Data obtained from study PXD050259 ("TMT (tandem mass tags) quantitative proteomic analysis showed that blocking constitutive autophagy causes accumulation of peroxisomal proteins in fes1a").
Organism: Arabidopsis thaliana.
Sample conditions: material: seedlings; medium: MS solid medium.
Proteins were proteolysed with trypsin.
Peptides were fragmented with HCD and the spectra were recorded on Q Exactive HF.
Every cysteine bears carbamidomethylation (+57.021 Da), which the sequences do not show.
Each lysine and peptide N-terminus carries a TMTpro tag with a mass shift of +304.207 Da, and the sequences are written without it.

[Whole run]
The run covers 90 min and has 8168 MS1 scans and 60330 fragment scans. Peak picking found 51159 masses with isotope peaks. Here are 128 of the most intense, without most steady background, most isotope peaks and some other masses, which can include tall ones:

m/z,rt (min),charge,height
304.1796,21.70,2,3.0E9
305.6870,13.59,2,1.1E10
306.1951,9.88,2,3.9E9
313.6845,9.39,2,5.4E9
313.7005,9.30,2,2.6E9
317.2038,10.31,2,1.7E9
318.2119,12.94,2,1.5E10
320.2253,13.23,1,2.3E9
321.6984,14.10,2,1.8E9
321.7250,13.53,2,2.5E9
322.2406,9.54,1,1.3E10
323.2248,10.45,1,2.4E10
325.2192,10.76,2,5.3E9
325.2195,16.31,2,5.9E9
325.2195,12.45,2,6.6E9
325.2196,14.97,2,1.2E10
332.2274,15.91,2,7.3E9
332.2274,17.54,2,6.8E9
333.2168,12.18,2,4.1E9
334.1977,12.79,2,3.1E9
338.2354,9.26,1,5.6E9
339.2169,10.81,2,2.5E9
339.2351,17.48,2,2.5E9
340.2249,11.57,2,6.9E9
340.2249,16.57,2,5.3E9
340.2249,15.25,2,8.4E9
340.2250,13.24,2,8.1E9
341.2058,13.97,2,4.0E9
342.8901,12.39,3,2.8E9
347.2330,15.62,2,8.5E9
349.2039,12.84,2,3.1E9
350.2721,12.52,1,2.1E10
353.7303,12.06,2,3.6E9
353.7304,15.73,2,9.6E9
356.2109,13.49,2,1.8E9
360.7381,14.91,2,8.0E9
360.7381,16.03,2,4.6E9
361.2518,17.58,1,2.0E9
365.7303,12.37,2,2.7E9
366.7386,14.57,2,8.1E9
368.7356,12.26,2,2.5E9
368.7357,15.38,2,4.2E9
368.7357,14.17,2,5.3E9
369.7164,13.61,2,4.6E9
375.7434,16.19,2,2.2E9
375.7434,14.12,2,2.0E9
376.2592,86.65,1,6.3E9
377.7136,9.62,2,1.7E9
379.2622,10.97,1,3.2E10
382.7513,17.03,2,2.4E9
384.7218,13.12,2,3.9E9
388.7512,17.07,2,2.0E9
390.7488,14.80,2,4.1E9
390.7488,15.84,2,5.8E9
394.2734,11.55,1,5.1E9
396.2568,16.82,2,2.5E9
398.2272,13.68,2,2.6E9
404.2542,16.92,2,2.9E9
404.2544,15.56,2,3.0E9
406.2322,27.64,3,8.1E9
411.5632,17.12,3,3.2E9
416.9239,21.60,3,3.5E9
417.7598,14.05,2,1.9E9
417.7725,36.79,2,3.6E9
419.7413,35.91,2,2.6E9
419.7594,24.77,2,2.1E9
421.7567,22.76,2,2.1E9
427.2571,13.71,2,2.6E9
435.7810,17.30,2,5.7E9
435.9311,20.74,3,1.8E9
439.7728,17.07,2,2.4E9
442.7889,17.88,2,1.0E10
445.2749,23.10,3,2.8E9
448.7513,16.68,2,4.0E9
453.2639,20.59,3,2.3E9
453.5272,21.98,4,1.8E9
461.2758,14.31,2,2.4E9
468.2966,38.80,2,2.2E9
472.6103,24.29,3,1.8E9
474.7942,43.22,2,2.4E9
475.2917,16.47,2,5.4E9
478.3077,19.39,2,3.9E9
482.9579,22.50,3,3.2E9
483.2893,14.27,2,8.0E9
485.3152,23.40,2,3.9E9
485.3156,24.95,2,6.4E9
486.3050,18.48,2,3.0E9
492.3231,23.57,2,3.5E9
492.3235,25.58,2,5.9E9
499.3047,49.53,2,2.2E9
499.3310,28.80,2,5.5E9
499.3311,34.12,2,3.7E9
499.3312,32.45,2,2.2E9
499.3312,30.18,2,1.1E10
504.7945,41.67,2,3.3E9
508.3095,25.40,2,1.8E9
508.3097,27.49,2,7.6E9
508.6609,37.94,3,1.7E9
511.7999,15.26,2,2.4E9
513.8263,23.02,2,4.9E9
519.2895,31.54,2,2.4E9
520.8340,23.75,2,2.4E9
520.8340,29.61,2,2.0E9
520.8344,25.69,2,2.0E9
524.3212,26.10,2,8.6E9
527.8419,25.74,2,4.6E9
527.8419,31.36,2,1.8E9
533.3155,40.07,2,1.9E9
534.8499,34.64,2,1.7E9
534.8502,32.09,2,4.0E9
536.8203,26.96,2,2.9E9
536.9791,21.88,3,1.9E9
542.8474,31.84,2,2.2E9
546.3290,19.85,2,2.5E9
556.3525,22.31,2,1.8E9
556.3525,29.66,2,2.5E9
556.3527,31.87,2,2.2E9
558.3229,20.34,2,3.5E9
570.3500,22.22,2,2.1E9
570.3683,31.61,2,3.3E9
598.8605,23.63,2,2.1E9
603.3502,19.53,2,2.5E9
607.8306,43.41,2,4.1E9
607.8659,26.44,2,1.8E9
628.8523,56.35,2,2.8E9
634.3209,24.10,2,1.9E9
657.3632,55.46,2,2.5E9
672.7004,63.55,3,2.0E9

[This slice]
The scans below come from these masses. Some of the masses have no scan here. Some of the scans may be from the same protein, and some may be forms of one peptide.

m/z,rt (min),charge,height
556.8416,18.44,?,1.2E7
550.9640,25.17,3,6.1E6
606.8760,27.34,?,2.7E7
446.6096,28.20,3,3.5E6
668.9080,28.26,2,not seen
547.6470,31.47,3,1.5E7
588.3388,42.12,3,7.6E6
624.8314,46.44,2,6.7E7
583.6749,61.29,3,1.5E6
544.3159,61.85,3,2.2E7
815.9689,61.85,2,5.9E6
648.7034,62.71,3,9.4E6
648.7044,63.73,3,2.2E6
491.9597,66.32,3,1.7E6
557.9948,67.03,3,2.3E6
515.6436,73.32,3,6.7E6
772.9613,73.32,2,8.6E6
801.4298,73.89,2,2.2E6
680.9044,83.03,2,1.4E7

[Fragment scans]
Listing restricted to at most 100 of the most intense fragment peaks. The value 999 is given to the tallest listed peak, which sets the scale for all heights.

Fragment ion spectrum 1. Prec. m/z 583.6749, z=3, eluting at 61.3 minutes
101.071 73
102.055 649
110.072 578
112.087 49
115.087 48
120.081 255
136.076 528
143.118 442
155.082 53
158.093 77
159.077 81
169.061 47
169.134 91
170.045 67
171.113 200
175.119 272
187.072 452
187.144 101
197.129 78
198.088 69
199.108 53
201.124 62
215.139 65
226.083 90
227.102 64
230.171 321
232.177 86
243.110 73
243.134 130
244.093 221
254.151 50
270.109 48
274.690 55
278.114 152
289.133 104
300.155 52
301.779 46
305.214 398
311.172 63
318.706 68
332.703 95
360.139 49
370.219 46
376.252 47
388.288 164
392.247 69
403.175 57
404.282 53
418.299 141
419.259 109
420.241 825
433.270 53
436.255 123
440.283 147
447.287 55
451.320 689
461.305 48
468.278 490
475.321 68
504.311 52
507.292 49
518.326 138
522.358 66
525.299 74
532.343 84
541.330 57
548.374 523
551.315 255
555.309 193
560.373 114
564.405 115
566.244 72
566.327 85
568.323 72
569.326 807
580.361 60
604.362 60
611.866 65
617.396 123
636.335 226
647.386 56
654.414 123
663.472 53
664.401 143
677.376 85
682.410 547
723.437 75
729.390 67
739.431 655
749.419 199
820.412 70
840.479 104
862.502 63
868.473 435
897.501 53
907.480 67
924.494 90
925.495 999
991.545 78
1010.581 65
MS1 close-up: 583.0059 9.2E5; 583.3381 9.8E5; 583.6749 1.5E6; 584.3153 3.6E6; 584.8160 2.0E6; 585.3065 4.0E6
Annotation:
| m/z | ion |
|---|---|
| 451.320 | y1 |
| 548.374 | y2 |
| 274.690 | y2^2 |
| 436.255 | b1 |
| 507.292 | b2 |
| 636.335 | b3 |
| 749.419 | b4 |
| 862.502 | b5 |
| 991.545 | b6 |
| 102.055 | E immonium |
| 110.072 | H immonium |
| 305.214 | whole tag |
Putative IDs:
1) MAEILEAHPK as its M+2 isotope, probability 85%
From: Cystathionine gamma-synthase 1, chloroplastic (CGS1, P55217)

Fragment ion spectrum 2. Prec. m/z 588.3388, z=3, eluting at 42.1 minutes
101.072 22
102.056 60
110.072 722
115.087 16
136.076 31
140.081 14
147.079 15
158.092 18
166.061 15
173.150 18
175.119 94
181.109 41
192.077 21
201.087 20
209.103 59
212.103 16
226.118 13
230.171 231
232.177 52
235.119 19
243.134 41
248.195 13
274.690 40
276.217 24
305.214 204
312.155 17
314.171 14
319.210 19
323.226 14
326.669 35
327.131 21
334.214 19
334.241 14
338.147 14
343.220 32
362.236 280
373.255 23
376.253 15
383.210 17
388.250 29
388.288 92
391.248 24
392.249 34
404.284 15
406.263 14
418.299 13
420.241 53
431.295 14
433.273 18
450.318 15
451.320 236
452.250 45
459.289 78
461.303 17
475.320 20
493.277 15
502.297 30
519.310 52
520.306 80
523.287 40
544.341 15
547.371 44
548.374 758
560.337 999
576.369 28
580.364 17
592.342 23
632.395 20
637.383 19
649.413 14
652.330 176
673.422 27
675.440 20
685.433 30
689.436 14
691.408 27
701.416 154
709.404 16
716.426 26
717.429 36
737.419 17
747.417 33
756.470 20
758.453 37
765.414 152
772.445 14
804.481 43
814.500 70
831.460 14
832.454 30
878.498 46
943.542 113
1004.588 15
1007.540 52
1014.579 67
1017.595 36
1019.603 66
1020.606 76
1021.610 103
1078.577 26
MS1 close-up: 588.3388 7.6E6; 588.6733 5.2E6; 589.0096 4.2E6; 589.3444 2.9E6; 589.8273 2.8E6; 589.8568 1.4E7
Annotation:
| m/z | ion |
|---|---|
| 451.320 | y1 |
| 548.374 | y2 |
| 274.690 | y2^2 |
| 685.433 | y3 |
| 343.220 | y3^2 |
| 756.470 | y4 |
| 452.250 | b1 |
| 523.287 | b2 |
| 652.330 | b3 |
| 765.414 | b4 |
| 878.498 | b5 |
| 1007.540 | b6 |
| 1078.577 | b7 |
| 459.289 | b2-64 |
| 701.416 | b4-64 |
| 814.500 | b5-64 |
| 943.542 | b6-64 |
| 1014.579 | b7-64 |
| 737.419 | a4 |
| 314.171 | internal-AEI |
| 338.147 | internal-EAH |
| 102.056 | E immonium |
| 110.072 | H immonium |
| 305.214 | whole tag |
Putative IDs:
1) M(ox)AEILEAHPK, probability 99%
From: Cystathionine gamma-synthase 1, chloroplastic (CGS1, P55217)
Probable second peptide in the scan: TVAVEVVR/2 at m/z 588.87, with y1 175.119, y3 373.255, y4 502.297, b3 576.369, b4 675.440, b5 804.481

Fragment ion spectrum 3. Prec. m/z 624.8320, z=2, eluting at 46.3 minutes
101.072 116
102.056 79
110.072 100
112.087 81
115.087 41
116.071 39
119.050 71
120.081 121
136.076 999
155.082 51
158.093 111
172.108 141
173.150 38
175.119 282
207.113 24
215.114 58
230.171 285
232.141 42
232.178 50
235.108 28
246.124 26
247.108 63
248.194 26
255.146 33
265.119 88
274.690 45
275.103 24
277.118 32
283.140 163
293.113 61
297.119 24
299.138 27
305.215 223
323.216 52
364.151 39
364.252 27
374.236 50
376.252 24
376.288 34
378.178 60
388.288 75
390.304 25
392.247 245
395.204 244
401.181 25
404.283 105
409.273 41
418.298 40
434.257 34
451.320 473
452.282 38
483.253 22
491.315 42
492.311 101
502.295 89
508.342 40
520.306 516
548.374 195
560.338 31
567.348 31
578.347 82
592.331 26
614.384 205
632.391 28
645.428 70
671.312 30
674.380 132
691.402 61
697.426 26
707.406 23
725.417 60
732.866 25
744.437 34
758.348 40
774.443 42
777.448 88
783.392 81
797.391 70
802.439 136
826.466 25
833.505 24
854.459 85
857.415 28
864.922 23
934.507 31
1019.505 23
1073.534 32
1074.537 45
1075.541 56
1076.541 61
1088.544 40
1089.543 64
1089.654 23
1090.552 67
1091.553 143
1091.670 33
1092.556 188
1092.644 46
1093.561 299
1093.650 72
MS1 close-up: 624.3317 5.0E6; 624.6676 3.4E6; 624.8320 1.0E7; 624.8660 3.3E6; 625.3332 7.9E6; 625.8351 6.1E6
Annotation:
| m/z | ion |
|---|---|
| 175.119 | y1 |
| 232.141 | y2 |
| 395.204 | y3 |
| 671.312 | y5 |
| 758.348 | y6 |
| 857.415 | y7 |
| 392.247 | b1 |
| 491.315 | b2 |
| 578.347 | b3 |
| 725.417 | b4 |
| 854.459 | b5 |
| 1074.537 | b7 |
| 158.093 | y1-17 |
| 215.114 | y2-17 |
| 378.178 | y3-17 |
| 560.338 | b3-18 |
| 707.406 | b4-18 |
| 364.252 | a1 |
| 697.426 | a4 |
| 826.466 | a5 |
| 364.151 | internal-SFE |
| 102.056 | E immonium |
| 112.087 | R-17 immonium |
| 120.081 | F immonium |
| 136.076 | Y immonium |
| 305.215 | whole tag |
| 1075.541 | b7 iso1 |
| 1076.541 | b7 iso2 |
Putative IDs:
1) SVSFEYGR, probability 99%
From: Cystathionine gamma-synthase 1, chloroplastic (CGS1, P55217)

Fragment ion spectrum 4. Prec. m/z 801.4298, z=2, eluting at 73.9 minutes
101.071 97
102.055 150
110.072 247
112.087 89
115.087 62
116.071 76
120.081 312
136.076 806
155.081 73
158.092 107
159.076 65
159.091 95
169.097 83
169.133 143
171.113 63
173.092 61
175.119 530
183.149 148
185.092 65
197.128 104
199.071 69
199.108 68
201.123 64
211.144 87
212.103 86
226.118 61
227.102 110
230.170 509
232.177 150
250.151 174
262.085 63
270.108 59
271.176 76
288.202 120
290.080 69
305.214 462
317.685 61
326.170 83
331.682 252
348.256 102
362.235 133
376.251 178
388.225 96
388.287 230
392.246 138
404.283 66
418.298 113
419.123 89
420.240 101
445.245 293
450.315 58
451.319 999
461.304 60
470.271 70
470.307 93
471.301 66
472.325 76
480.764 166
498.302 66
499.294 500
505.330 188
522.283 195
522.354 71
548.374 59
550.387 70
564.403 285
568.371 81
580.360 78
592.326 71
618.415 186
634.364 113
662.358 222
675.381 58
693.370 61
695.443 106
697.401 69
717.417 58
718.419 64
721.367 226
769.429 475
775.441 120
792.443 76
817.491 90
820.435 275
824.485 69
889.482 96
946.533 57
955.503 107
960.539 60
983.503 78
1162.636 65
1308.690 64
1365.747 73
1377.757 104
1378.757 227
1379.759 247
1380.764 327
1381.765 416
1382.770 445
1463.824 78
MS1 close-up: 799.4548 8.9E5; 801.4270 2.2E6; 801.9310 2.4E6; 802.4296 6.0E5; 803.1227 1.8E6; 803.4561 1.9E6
Annotation:
| m/z | ion |
|---|---|
| 175.119 | y1 |
| 288.202 | y2 |
| 472.325 | y4 |
| 376.251 | b1 |
| 592.326 | b3 |
| 721.367 | b4 |
| 820.435 | b5 |
| 983.503 | b6 |
| 158.092 | y1-17 |
| 271.176 | y2-17 |
| 718.419 | y6-64 |
| 817.491 | y7-64 |
| 946.533 | y8-64 |
| 348.256 | a1 |
| 693.370 | a4 |
| 792.443 | a5 |
| 955.503 | a6 |
| 769.429 | prec-64^2 |
| 102.055 | E immonium |
| 112.087 | R-17 immonium |
| 136.076 | Y immonium |
| 305.214 | whole tag |
Putative IDs:
1) ASEEVYM(ox)ALLR, probability 90%
From: PROP1-like PPR domain-containing protein (At1g19520, A0A654ECT9)

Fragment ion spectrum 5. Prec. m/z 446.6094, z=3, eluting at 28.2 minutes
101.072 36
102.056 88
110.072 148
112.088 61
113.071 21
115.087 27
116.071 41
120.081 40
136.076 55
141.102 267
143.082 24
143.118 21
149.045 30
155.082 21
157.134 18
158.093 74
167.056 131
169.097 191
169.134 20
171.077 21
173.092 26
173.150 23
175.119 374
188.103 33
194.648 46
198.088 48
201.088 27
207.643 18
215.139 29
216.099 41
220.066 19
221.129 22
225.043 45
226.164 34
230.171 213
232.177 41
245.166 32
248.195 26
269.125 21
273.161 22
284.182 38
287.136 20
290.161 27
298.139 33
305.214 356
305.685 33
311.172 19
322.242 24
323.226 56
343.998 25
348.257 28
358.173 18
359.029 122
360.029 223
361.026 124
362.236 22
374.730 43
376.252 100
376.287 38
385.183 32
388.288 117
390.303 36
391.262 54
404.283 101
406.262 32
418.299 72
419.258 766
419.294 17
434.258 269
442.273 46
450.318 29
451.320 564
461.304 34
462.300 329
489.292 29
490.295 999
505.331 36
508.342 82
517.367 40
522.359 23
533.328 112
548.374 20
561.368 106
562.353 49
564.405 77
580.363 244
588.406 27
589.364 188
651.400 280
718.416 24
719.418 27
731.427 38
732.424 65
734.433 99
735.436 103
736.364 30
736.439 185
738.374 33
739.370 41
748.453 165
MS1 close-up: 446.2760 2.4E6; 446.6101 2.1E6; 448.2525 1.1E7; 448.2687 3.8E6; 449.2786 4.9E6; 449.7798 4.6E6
Annotation:
| m/z | ion |
|---|---|
| 451.320 | y1 |
| 226.164 | y1^2 |
| 580.363 | y2 |
| 651.400 | y3 |
| 748.453 | y4 |
| 374.730 | y4^2 |
| 419.258 | b1 |
| 490.295 | b2 |
| 589.364 | b3 |
| 562.353 | y2-18 |
| 731.427 | y4-17 |
| 391.262 | a1 |
| 462.300 | a2 |
| 561.368 | a3 |
| 141.102 | internal-PA-28 |
| 169.097 | internal-PA |
| 173.092 | internal-AE-28 |
| 201.088 | internal-AE |
| 298.139 | internal-PAE |
| 102.056 | E immonium |
| 305.214 | whole tag |
| 732.424 | y4-17 iso1 |
Putative IDs:
1) NAVPAEK as its M+1 isotope, probability 99%
From: NADPH--cytochrome P450 reductase 1 (ATR1, Q9SB48)

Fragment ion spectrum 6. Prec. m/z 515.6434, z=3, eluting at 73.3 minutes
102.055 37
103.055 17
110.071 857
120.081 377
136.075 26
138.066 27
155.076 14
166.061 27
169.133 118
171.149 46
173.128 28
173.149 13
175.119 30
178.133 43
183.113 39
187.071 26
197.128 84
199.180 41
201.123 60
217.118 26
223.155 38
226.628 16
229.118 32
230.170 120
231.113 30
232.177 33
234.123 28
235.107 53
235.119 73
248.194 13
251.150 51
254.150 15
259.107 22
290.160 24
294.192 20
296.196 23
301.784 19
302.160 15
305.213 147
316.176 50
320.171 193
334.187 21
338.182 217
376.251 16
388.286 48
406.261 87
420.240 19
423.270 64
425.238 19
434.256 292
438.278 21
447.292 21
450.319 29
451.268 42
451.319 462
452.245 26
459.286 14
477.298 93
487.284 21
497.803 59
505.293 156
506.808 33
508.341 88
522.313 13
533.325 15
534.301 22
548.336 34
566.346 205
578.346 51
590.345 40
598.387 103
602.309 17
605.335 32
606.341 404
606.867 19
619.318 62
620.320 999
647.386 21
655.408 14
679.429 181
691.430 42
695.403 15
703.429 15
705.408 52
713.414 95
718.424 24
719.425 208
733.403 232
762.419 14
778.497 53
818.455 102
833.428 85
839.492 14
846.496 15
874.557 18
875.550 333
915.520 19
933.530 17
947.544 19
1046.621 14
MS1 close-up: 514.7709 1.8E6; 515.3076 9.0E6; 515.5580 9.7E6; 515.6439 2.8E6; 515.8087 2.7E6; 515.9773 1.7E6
Annotation:
| m/z | ion |
|---|---|
| 451.319 | y1 |
| 598.387 | y2 |
| 713.414 | y3 |
| 406.261 | b1 |
| 477.298 | b2 |
| 606.341 | b3 |
| 719.425 | b4 |
| 695.403 | y3-18 |
| 459.286 | b2-18 |
| 578.346 | a3 |
| 691.430 | a4 |
| 102.055 | E immonium |
| 120.081 | F immonium |
| 305.213 | whole tag |
Putative IDs:
1) TAELIDFK, probability 99%
From: Cystathionine gamma-synthase 1, chloroplastic (CGS1, P55217)
Probable second peptide in the scan: EADLISLHPVLDK/4 at m/z 515.31, with b2 505.293, y2 566.346, b3 620.320, y3 679.429, b4 733.403, y4 778.497, y5 875.550

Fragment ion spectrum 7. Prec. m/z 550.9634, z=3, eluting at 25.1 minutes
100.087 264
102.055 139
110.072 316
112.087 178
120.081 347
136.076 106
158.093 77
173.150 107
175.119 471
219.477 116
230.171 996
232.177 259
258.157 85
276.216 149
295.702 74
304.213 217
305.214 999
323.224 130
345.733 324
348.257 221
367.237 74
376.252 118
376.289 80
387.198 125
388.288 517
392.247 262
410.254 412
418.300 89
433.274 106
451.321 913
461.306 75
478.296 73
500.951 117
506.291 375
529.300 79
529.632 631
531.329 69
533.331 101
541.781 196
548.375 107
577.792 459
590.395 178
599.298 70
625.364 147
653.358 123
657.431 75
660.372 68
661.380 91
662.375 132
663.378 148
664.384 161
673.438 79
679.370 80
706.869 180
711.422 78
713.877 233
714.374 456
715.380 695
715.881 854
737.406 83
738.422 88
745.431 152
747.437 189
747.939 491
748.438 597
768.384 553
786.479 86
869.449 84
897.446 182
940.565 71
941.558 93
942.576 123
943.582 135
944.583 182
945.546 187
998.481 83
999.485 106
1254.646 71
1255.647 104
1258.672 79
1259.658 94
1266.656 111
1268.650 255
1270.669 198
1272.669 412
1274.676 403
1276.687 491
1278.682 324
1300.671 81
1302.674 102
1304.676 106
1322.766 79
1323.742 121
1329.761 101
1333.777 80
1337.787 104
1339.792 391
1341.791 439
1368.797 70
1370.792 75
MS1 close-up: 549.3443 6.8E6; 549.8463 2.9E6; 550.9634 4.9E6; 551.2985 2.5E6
Annotation:
| m/z | ion |
|---|---|
| 451.321 | y1 |
| 304.213 | y2^2 |
| 392.247 | b1 |
| 506.291 | b2 |
| 653.358 | b3 |
| 768.384 | b4 |
| 590.395 | y2-17 |
| 295.702 | y2-17^2 |
| 478.296 | a2 |
| 625.364 | a3 |
| 529.632 | prec-64^3 |
| 102.055 | E immonium |
| 112.087 | R-17 immonium |
| 120.081 | F immonium |
| 305.214 | whole tag |
Putative IDs:
1) SNFDEM(ox)RK, probability 98%
From: PROP1-like PPR domain-containing protein (At1g19520, A0A654ECT9)

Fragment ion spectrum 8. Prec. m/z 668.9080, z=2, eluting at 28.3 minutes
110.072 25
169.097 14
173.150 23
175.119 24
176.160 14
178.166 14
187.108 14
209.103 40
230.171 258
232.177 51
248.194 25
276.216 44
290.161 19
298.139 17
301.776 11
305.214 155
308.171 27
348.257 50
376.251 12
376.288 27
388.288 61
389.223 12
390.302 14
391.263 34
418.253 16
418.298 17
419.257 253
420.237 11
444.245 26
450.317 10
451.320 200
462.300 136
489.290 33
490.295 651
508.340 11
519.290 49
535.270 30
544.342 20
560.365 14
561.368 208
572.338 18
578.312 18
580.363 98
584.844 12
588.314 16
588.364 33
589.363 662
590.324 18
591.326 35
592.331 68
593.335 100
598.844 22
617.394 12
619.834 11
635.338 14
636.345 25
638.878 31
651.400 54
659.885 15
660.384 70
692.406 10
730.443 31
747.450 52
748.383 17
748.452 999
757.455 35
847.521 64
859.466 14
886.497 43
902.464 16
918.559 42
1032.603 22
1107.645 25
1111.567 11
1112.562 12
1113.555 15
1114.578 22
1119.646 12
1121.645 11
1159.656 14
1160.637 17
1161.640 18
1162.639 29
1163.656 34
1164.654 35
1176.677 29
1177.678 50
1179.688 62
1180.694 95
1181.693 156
Annotation:
| m/z | ion |
|---|---|
| 451.320 | y1 |
| 580.363 | y2 |
| 651.400 | y3 |
| 748.452 | y4 |
| 847.521 | y5 |
| 918.559 | y6 |
| 419.257 | b1 |
| 490.295 | b2 |
| 589.363 | b3 |
| 757.455 | b5 |
| 886.497 | b6 |
| 730.443 | y4-18 |
| 572.338 | b3-17 |
| 391.263 | a1 |
| 462.300 | a2 |
| 561.368 | a3 |
| 169.097 | internal-PA |
| 298.139 | internal-PAE |
| 305.214 | whole tag |
Putative IDs:
1) NAVPAEK, probability 99%
From: NADPH--cytochrome P450 reductase 1 (ATR1, Q9SB48)

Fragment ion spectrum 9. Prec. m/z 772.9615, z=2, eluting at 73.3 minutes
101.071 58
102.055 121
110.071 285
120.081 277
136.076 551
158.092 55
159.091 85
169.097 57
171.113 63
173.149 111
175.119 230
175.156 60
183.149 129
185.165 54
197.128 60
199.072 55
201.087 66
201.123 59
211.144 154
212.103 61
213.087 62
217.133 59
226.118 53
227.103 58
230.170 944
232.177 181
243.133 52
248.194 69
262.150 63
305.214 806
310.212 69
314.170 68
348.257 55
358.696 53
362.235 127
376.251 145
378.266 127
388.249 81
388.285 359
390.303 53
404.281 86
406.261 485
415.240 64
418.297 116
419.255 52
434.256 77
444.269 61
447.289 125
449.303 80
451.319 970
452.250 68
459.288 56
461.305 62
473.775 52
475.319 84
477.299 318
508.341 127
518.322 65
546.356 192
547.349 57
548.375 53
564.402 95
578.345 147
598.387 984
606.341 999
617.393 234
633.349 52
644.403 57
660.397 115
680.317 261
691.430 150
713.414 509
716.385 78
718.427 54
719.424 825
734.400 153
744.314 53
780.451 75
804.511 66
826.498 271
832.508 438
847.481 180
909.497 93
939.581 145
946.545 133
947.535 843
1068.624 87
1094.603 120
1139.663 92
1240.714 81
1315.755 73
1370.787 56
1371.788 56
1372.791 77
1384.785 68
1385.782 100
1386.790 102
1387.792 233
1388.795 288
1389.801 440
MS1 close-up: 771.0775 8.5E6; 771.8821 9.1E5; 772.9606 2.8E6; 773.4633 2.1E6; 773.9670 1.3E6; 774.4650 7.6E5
The same neutral mass as scan 6, in a different charge state and at about the same time. Shared peaks include that scan's b1, b2, b3, b4, y1, y2 and y3.
Annotation:
| m/z | ion |
|---|---|
| 451.319 | y1 |
| 598.387 | y2 |
| 713.414 | y3 |
| 826.498 | y4 |
| 939.581 | y5 |
| 1068.624 | y6 |
| 1139.663 | y7 |
| 406.261 | b1 |
| 477.299 | b2 |
| 606.341 | b3 |
| 719.424 | b4 |
| 832.508 | b5 |
| 947.535 | b6 |
| 1094.603 | b7 |
| 459.288 | b2-18 |
| 378.266 | a1 |
| 449.303 | a2 |
| 578.345 | a3 |
| 691.430 | a4 |
| 804.511 | a5 |
| 201.087 | internal-AE |
| 243.133 | internal-EL |
| 314.170 | internal-AEL |
| 102.055 | E immonium |
| 120.081 | F immonium |
| 305.214 | whole tag |
Putative IDs:
1) TAELIDFK, probability 99%
From: Cystathionine gamma-synthase 1, chloroplastic (CGS1, P55217)

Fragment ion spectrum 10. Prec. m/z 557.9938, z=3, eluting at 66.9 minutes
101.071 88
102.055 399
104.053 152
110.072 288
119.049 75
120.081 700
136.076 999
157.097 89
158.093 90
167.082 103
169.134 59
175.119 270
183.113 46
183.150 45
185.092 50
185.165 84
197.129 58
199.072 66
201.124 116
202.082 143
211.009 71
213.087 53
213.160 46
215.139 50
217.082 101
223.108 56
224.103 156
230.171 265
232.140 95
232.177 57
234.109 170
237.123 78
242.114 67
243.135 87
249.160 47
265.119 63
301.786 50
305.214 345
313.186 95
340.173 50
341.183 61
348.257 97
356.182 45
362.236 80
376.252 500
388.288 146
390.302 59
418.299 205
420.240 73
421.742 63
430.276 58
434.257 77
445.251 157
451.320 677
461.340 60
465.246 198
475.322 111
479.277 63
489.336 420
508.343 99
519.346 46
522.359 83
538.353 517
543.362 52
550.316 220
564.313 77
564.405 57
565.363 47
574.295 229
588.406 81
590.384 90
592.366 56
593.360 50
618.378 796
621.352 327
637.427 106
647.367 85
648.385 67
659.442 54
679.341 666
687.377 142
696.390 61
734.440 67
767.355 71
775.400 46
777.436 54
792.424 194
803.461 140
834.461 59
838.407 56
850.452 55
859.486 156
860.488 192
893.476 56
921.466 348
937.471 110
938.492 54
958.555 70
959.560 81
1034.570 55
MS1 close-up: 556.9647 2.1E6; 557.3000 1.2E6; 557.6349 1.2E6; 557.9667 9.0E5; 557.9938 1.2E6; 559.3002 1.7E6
Annotation:
| m/z | ion |
|---|---|
| 451.320 | y1 |
| 538.353 | y2 |
| 637.427 | y3 |
| 465.246 | b1 |
| 564.313 | b2 |
| 679.341 | b3 |
| 792.424 | b4 |
| 921.466 | b5 |
| 893.476 | a5 |
| 102.055 | E immonium |
| 305.214 | whole tag |
Putative IDs:
1) CVDIELVSK as its M+1 isotope, probability 99%
From: Cystathionine gamma-synthase 1, chloroplastic (CGS1, P55217)

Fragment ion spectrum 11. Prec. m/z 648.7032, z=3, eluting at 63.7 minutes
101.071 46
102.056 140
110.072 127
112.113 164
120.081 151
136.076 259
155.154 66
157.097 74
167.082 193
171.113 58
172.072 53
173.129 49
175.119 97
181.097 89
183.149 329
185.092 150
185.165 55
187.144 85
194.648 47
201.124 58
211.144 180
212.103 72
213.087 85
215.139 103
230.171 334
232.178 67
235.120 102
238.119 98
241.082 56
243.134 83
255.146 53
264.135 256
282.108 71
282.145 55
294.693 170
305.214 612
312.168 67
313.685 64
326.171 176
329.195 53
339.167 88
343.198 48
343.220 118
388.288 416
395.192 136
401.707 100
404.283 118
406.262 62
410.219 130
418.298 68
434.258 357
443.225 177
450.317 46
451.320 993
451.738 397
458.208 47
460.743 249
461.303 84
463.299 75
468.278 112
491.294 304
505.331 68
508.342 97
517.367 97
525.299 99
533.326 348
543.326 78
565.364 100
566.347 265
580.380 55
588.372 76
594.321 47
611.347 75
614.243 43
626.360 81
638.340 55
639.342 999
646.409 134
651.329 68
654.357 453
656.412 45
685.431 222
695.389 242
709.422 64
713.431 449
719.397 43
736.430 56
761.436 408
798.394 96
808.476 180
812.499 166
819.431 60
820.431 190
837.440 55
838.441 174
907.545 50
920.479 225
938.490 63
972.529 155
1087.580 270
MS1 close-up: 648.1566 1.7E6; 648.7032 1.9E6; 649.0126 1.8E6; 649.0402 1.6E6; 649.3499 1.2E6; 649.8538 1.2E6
Annotation:
| m/z | ion |
|---|---|
| 451.320 | y1 |
| 566.347 | y2 |
| 695.389 | y3 |
| 808.476 | y4 |
| 907.545 | y5 |
| 468.278 | b1 |
| 525.299 | b2 |
| 639.342 | b3 |
| 837.440 | b5 |
| 938.490 | b6 |
| 819.431 | b5-18 |
| 920.479 | b6-18 |
| 611.347 | a3 |
| 102.056 | E immonium |
| 136.076 | Y immonium |
| 305.214 | whole tag |
Putative IDs:
1) YGNPTTVVLEDK, probability 99%
From: Cystathionine gamma-synthase 1, chloroplastic (CGS1, P55217)

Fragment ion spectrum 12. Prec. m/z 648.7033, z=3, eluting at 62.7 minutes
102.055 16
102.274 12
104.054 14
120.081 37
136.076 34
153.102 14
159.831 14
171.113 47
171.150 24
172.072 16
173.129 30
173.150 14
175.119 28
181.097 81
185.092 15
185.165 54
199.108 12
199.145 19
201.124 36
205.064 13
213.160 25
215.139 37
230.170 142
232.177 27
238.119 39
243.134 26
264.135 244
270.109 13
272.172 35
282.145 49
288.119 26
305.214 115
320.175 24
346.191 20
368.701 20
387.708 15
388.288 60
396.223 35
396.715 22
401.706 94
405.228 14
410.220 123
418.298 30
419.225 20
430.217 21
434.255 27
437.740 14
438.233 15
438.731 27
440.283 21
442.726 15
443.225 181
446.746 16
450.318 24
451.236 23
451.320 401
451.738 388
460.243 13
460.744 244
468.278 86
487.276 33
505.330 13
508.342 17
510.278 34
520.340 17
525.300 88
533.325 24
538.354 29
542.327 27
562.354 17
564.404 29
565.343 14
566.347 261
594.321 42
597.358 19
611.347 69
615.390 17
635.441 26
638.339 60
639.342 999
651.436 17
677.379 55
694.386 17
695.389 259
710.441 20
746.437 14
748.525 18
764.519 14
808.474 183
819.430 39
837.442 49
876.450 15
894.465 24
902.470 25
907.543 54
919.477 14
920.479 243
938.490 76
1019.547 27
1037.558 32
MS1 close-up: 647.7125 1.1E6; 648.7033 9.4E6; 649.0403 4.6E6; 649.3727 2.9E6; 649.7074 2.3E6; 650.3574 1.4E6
Same precursor as scan 11. Shared peaks include scan 11's b3, b5, b6, y1, y2, y3, y4 and y5.
Annotation:
| m/z | ion |
|---|---|
| 451.320 | y1 |
| 566.347 | y2 |
| 695.389 | y3 |
| 808.474 | y4 |
| 907.543 | y5 |
| 468.278 | b1 |
| 525.300 | b2 |
| 639.342 | b3 |
| 837.442 | b5 |
| 938.490 | b6 |
| 1037.558 | b7 |
| 677.379 | y3-18 |
| 396.223 | y4-17^2 |
| 819.430 | b5-18 |
| 920.479 | b6-18 |
| 1019.547 | b7-18 |
| 440.283 | a1 |
| 611.347 | a3 |
| 171.113 | internal-PT-28 |
| 171.150 | internal-VV-28 |
| 172.072 | internal-GN |
| 173.129 | internal-TV-28 |
| 181.097 | internal-PT-18 |
| 185.165 | internal-VL-28 |
| 199.108 | internal-PT |
| 199.145 | internal-VV |
| 201.124 | internal-TV |
| 213.160 | internal-VL |
| 215.139 | internal-LE-28 |
| 243.134 | internal-LE |
| 102.055 | E immonium |
| 136.076 | Y immonium |
| 305.214 | whole tag |
Putative IDs:
1) YGNPTTVVLEDK, probability 99%
From: Cystathionine gamma-synthase 1, chloroplastic (CGS1, P55217)

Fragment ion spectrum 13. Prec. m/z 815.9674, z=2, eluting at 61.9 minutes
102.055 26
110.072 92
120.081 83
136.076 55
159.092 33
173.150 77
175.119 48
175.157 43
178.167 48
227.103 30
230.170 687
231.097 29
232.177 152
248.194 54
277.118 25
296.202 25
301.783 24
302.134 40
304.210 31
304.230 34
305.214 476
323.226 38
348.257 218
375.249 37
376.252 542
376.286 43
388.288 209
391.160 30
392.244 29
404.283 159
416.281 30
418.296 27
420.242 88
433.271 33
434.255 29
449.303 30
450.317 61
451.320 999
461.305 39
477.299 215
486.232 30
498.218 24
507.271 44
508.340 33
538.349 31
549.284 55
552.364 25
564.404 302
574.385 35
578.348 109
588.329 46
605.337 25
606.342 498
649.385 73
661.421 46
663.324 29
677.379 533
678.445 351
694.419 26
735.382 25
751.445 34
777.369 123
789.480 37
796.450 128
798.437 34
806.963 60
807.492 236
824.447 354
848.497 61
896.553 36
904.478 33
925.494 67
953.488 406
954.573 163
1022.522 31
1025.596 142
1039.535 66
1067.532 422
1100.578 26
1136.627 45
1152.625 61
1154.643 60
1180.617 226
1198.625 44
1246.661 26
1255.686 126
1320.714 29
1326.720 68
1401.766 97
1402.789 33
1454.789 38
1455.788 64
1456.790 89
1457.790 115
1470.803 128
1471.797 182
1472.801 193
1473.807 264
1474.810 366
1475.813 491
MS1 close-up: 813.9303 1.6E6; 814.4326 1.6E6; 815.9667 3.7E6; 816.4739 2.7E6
Annotation:
| m/z | ion |
|---|---|
| 451.320 | y1 |
| 564.404 | y2 |
| 678.445 | y3 |
| 807.492 | y4 |
| 1025.596 | y6 |
| 1154.643 | y7 |
| 1255.686 | y8 |
| 376.252 | b1 |
| 477.299 | b2 |
| 606.342 | b3 |
| 677.379 | b4 |
| 824.447 | b5 |
| 953.488 | b6 |
| 1067.532 | b7 |
| 1180.617 | b8 |
| 661.421 | y3-17 |
| 789.480 | y4-18 |
| 1136.627 | y7-18 |
| 588.329 | b3-18 |
| 348.257 | a1 |
| 449.303 | a2 |
| 578.348 | a3 |
| 649.385 | a4 |
| 796.450 | a5 |
| 925.494 | a6 |
| 1039.535 | a7 |
| 1152.625 | a8 |
| 806.963 | prec-18^2 |
| 231.097 | internal-TE |
| 277.118 | internal-FE |
| 302.134 | internal-TEA |
| 391.160 | internal-FEN |
| 102.055 | E immonium |
| 120.081 | F immonium |
| 305.214 | whole tag |
Putative IDs:
1) ATEAFENLK, probability 99%
From: PROP1-like PPR domain-containing protein (At1g19520, A0A654ECT9)

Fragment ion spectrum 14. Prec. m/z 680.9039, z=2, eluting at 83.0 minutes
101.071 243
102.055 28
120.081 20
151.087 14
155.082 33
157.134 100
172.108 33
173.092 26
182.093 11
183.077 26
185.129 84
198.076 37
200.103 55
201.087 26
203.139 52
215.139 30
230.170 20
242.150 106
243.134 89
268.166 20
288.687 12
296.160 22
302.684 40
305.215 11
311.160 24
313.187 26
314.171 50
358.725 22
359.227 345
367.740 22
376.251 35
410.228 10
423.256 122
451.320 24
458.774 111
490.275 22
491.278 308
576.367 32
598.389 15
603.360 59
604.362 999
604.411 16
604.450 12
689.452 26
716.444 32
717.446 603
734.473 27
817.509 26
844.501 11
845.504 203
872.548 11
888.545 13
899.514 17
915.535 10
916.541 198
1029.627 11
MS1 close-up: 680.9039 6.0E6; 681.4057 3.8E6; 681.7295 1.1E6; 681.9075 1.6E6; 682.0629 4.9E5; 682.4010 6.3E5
Annotation:
| m/z | ion |
|---|---|
| 203.139 | y2 |
| 376.251 | b1 |
| 491.278 | b2 |
| 604.362 | b3 |
| 717.446 | b4 |
| 845.504 | b5 |
| 916.541 | b6 |
| 1029.627 | b7 |
| 185.129 | y2-18 |
| 314.171 | y3-18 |
| 899.514 | b6-17 |
| 576.367 | a3 |
| 689.452 | a4 |
| 817.509 | a5 |
| 888.545 | a6 |
| 172.108 | internal-QA-28 |
| 173.092 | internal-EA-28 |
| 183.077 | internal-EA-18 |
| 200.103 | internal-QA |
| 201.087 | internal-EA |
| 215.139 | internal-LE-28 |
| 242.150 | internal-LQ |
| 243.134 | internal-LE |
| 313.187 | internal-LQA |
| 101.071 | Q immonium |
| 102.055 | E immonium |
| 305.215 | whole tag |
Putative IDs:
1) ADILQALEAI, probability 99%
From: Cystathionine gamma-synthase 1, chloroplastic (CGS1, P55217)

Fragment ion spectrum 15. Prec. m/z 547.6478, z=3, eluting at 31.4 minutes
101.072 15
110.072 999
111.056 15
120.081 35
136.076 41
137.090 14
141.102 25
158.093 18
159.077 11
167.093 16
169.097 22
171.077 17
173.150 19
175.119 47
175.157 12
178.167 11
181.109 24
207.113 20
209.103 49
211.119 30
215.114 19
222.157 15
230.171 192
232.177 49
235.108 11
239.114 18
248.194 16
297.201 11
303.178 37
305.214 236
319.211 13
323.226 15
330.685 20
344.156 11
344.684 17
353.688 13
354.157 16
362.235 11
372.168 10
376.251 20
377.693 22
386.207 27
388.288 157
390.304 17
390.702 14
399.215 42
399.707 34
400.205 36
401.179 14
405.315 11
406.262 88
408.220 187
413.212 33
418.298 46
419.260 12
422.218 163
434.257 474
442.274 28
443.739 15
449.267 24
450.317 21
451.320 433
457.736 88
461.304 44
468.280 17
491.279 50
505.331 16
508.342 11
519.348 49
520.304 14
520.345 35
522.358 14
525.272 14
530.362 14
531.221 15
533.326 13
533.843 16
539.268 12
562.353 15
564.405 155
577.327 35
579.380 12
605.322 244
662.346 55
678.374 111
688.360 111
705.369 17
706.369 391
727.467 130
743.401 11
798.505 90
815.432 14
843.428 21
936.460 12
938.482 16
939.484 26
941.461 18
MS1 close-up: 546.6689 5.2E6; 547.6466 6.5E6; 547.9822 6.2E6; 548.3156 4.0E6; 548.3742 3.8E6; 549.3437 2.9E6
Annotation:
| m/z | ion |
|---|---|
| 451.320 | y1 |
| 564.405 | y2 |
| 727.467 | y3 |
| 798.505 | y4 |
| 434.257 | b1 |
| 491.279 | b2 |
| 605.322 | b3 |
| 706.369 | b4 |
| 843.428 | b5 |
| 422.218 | b5^2 |
| 457.736 | b6^2 |
| 539.268 | b7^2 |
| 688.360 | b4-18 |
| 413.212 | b5-18^2 |
| 406.262 | a1 |
| 577.327 | a3 |
| 678.374 | a4 |
| 815.432 | a5 |
| 181.109 | internal-HA-28 |
| 207.113 | internal-AY-28 |
| 209.103 | internal-HA |
| 211.119 | internal-TH-28 |
| 235.108 | internal-AY |
| 239.114 | internal-TH |
| 372.168 | internal-HAY |
| 110.072 | H immonium |
| 136.076 | Y immonium |
| 305.214 | whole tag |
Putative IDs:
1) EGNTHAYLK, probability 99%
From: PROP1-like PPR domain-containing protein (At1g19520, A0A654ECT9)

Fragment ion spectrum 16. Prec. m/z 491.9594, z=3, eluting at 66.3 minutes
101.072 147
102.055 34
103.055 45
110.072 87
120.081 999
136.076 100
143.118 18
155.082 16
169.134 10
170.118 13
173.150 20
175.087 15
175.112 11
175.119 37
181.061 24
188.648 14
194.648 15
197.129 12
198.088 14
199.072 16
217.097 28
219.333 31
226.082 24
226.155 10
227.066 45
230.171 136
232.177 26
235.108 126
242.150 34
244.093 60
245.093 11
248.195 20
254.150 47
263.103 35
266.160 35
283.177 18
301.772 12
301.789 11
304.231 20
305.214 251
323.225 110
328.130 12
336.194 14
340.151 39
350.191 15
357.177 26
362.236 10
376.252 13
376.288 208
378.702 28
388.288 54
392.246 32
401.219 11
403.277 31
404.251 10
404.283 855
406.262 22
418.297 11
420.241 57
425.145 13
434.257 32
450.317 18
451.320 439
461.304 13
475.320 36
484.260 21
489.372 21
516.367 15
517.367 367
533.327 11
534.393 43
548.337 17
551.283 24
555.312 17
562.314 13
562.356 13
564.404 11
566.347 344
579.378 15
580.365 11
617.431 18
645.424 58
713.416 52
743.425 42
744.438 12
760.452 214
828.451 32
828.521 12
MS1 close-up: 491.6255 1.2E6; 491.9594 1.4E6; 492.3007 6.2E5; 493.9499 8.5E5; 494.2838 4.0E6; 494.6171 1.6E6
Annotation:
| m/z | ion |
|---|---|
| 451.320 | y1 |
| 566.347 | y2 |
| 713.416 | y3 |
| 404.283 | b1 |
| 517.367 | b2 |
| 645.424 | b3 |
| 760.452 | b4 |
| 548.337 | y2-18 |
| 743.425 | b4-17 |
| 376.288 | a1 |
| 489.372 | a2 |
| 617.431 | a3 |
| 235.108 | internal-DF-28 |
| 242.150 | internal-LQ |
| 244.093 | internal-QD |
| 263.103 | internal-DF |
| 357.177 | internal-LQD |
| 101.072 | Q immonium |
| 120.081 | F immonium |
| 305.214 | whole tag |
Putative IDs:
1) VLQDFDK as its M+1 isotope, probability 99%
From: Sodium/calcium exchanger NCL (NCL, Q8L636)

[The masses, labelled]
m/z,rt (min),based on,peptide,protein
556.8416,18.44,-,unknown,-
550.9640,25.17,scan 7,SNFDEM(ox)RK,PROP1-like PPR domain-containing protein (A0A654ECT9)
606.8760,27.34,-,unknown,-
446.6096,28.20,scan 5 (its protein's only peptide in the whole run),NAVPAEK as its M+1 isotope,ATR1 (rests on one peptide)
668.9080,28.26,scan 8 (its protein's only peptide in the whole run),NAVPAEK,ATR1 (rests on one peptide)
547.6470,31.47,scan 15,EGNTHAYLK,PROP1-like PPR domain-containing protein (A0A654ECT9)
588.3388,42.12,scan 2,M(ox)AEILEAHPK,CGS1
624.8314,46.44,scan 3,SVSFEYGR,CGS1
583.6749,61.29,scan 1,MAEILEAHPK as its M+2 isotope,CGS1
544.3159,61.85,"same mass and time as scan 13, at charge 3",ATEAFENLK,PROP1-like PPR domain-containing protein (A0A654ECT9)
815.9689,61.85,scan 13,ATEAFENLK,PROP1-like PPR domain-containing protein (A0A654ECT9)
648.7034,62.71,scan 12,YGNPTTVVLEDK,CGS1
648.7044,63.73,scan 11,YGNPTTVVLEDK,CGS1
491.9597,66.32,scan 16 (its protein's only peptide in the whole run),VLQDFDK as its M+1 isotope,NCL (rests on one peptide)
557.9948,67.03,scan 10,CVDIELVSK as its M+1 isotope,CGS1
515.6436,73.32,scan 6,TAELIDFK,CGS1
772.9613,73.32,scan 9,TAELIDFK,CGS1
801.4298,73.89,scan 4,ASEEVYM(ox)ALLR,PROP1-like PPR domain-containing protein (A0A654ECT9)
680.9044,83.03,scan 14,ADILQALEAI,CGS1

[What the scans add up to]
- Scans 1, 2, 3, 6, 9, 10, 11, 12 and 14: 6 peptides of Cystathionine gamma-synthase 1, chloroplastic (CGS1, P55217). These scans cover residues 210-217, 221-240, 334-342, 442-451 and 554-563 of its 563 residues.
- Scans 4, 7, 13 and 15: 4 peptides of PROP1-like PPR domain-containing protein (At1g19520, A0A654ECT9). These scans cover residues 361-369, 438-446, 487-497 and 546-553 of its 725 residues.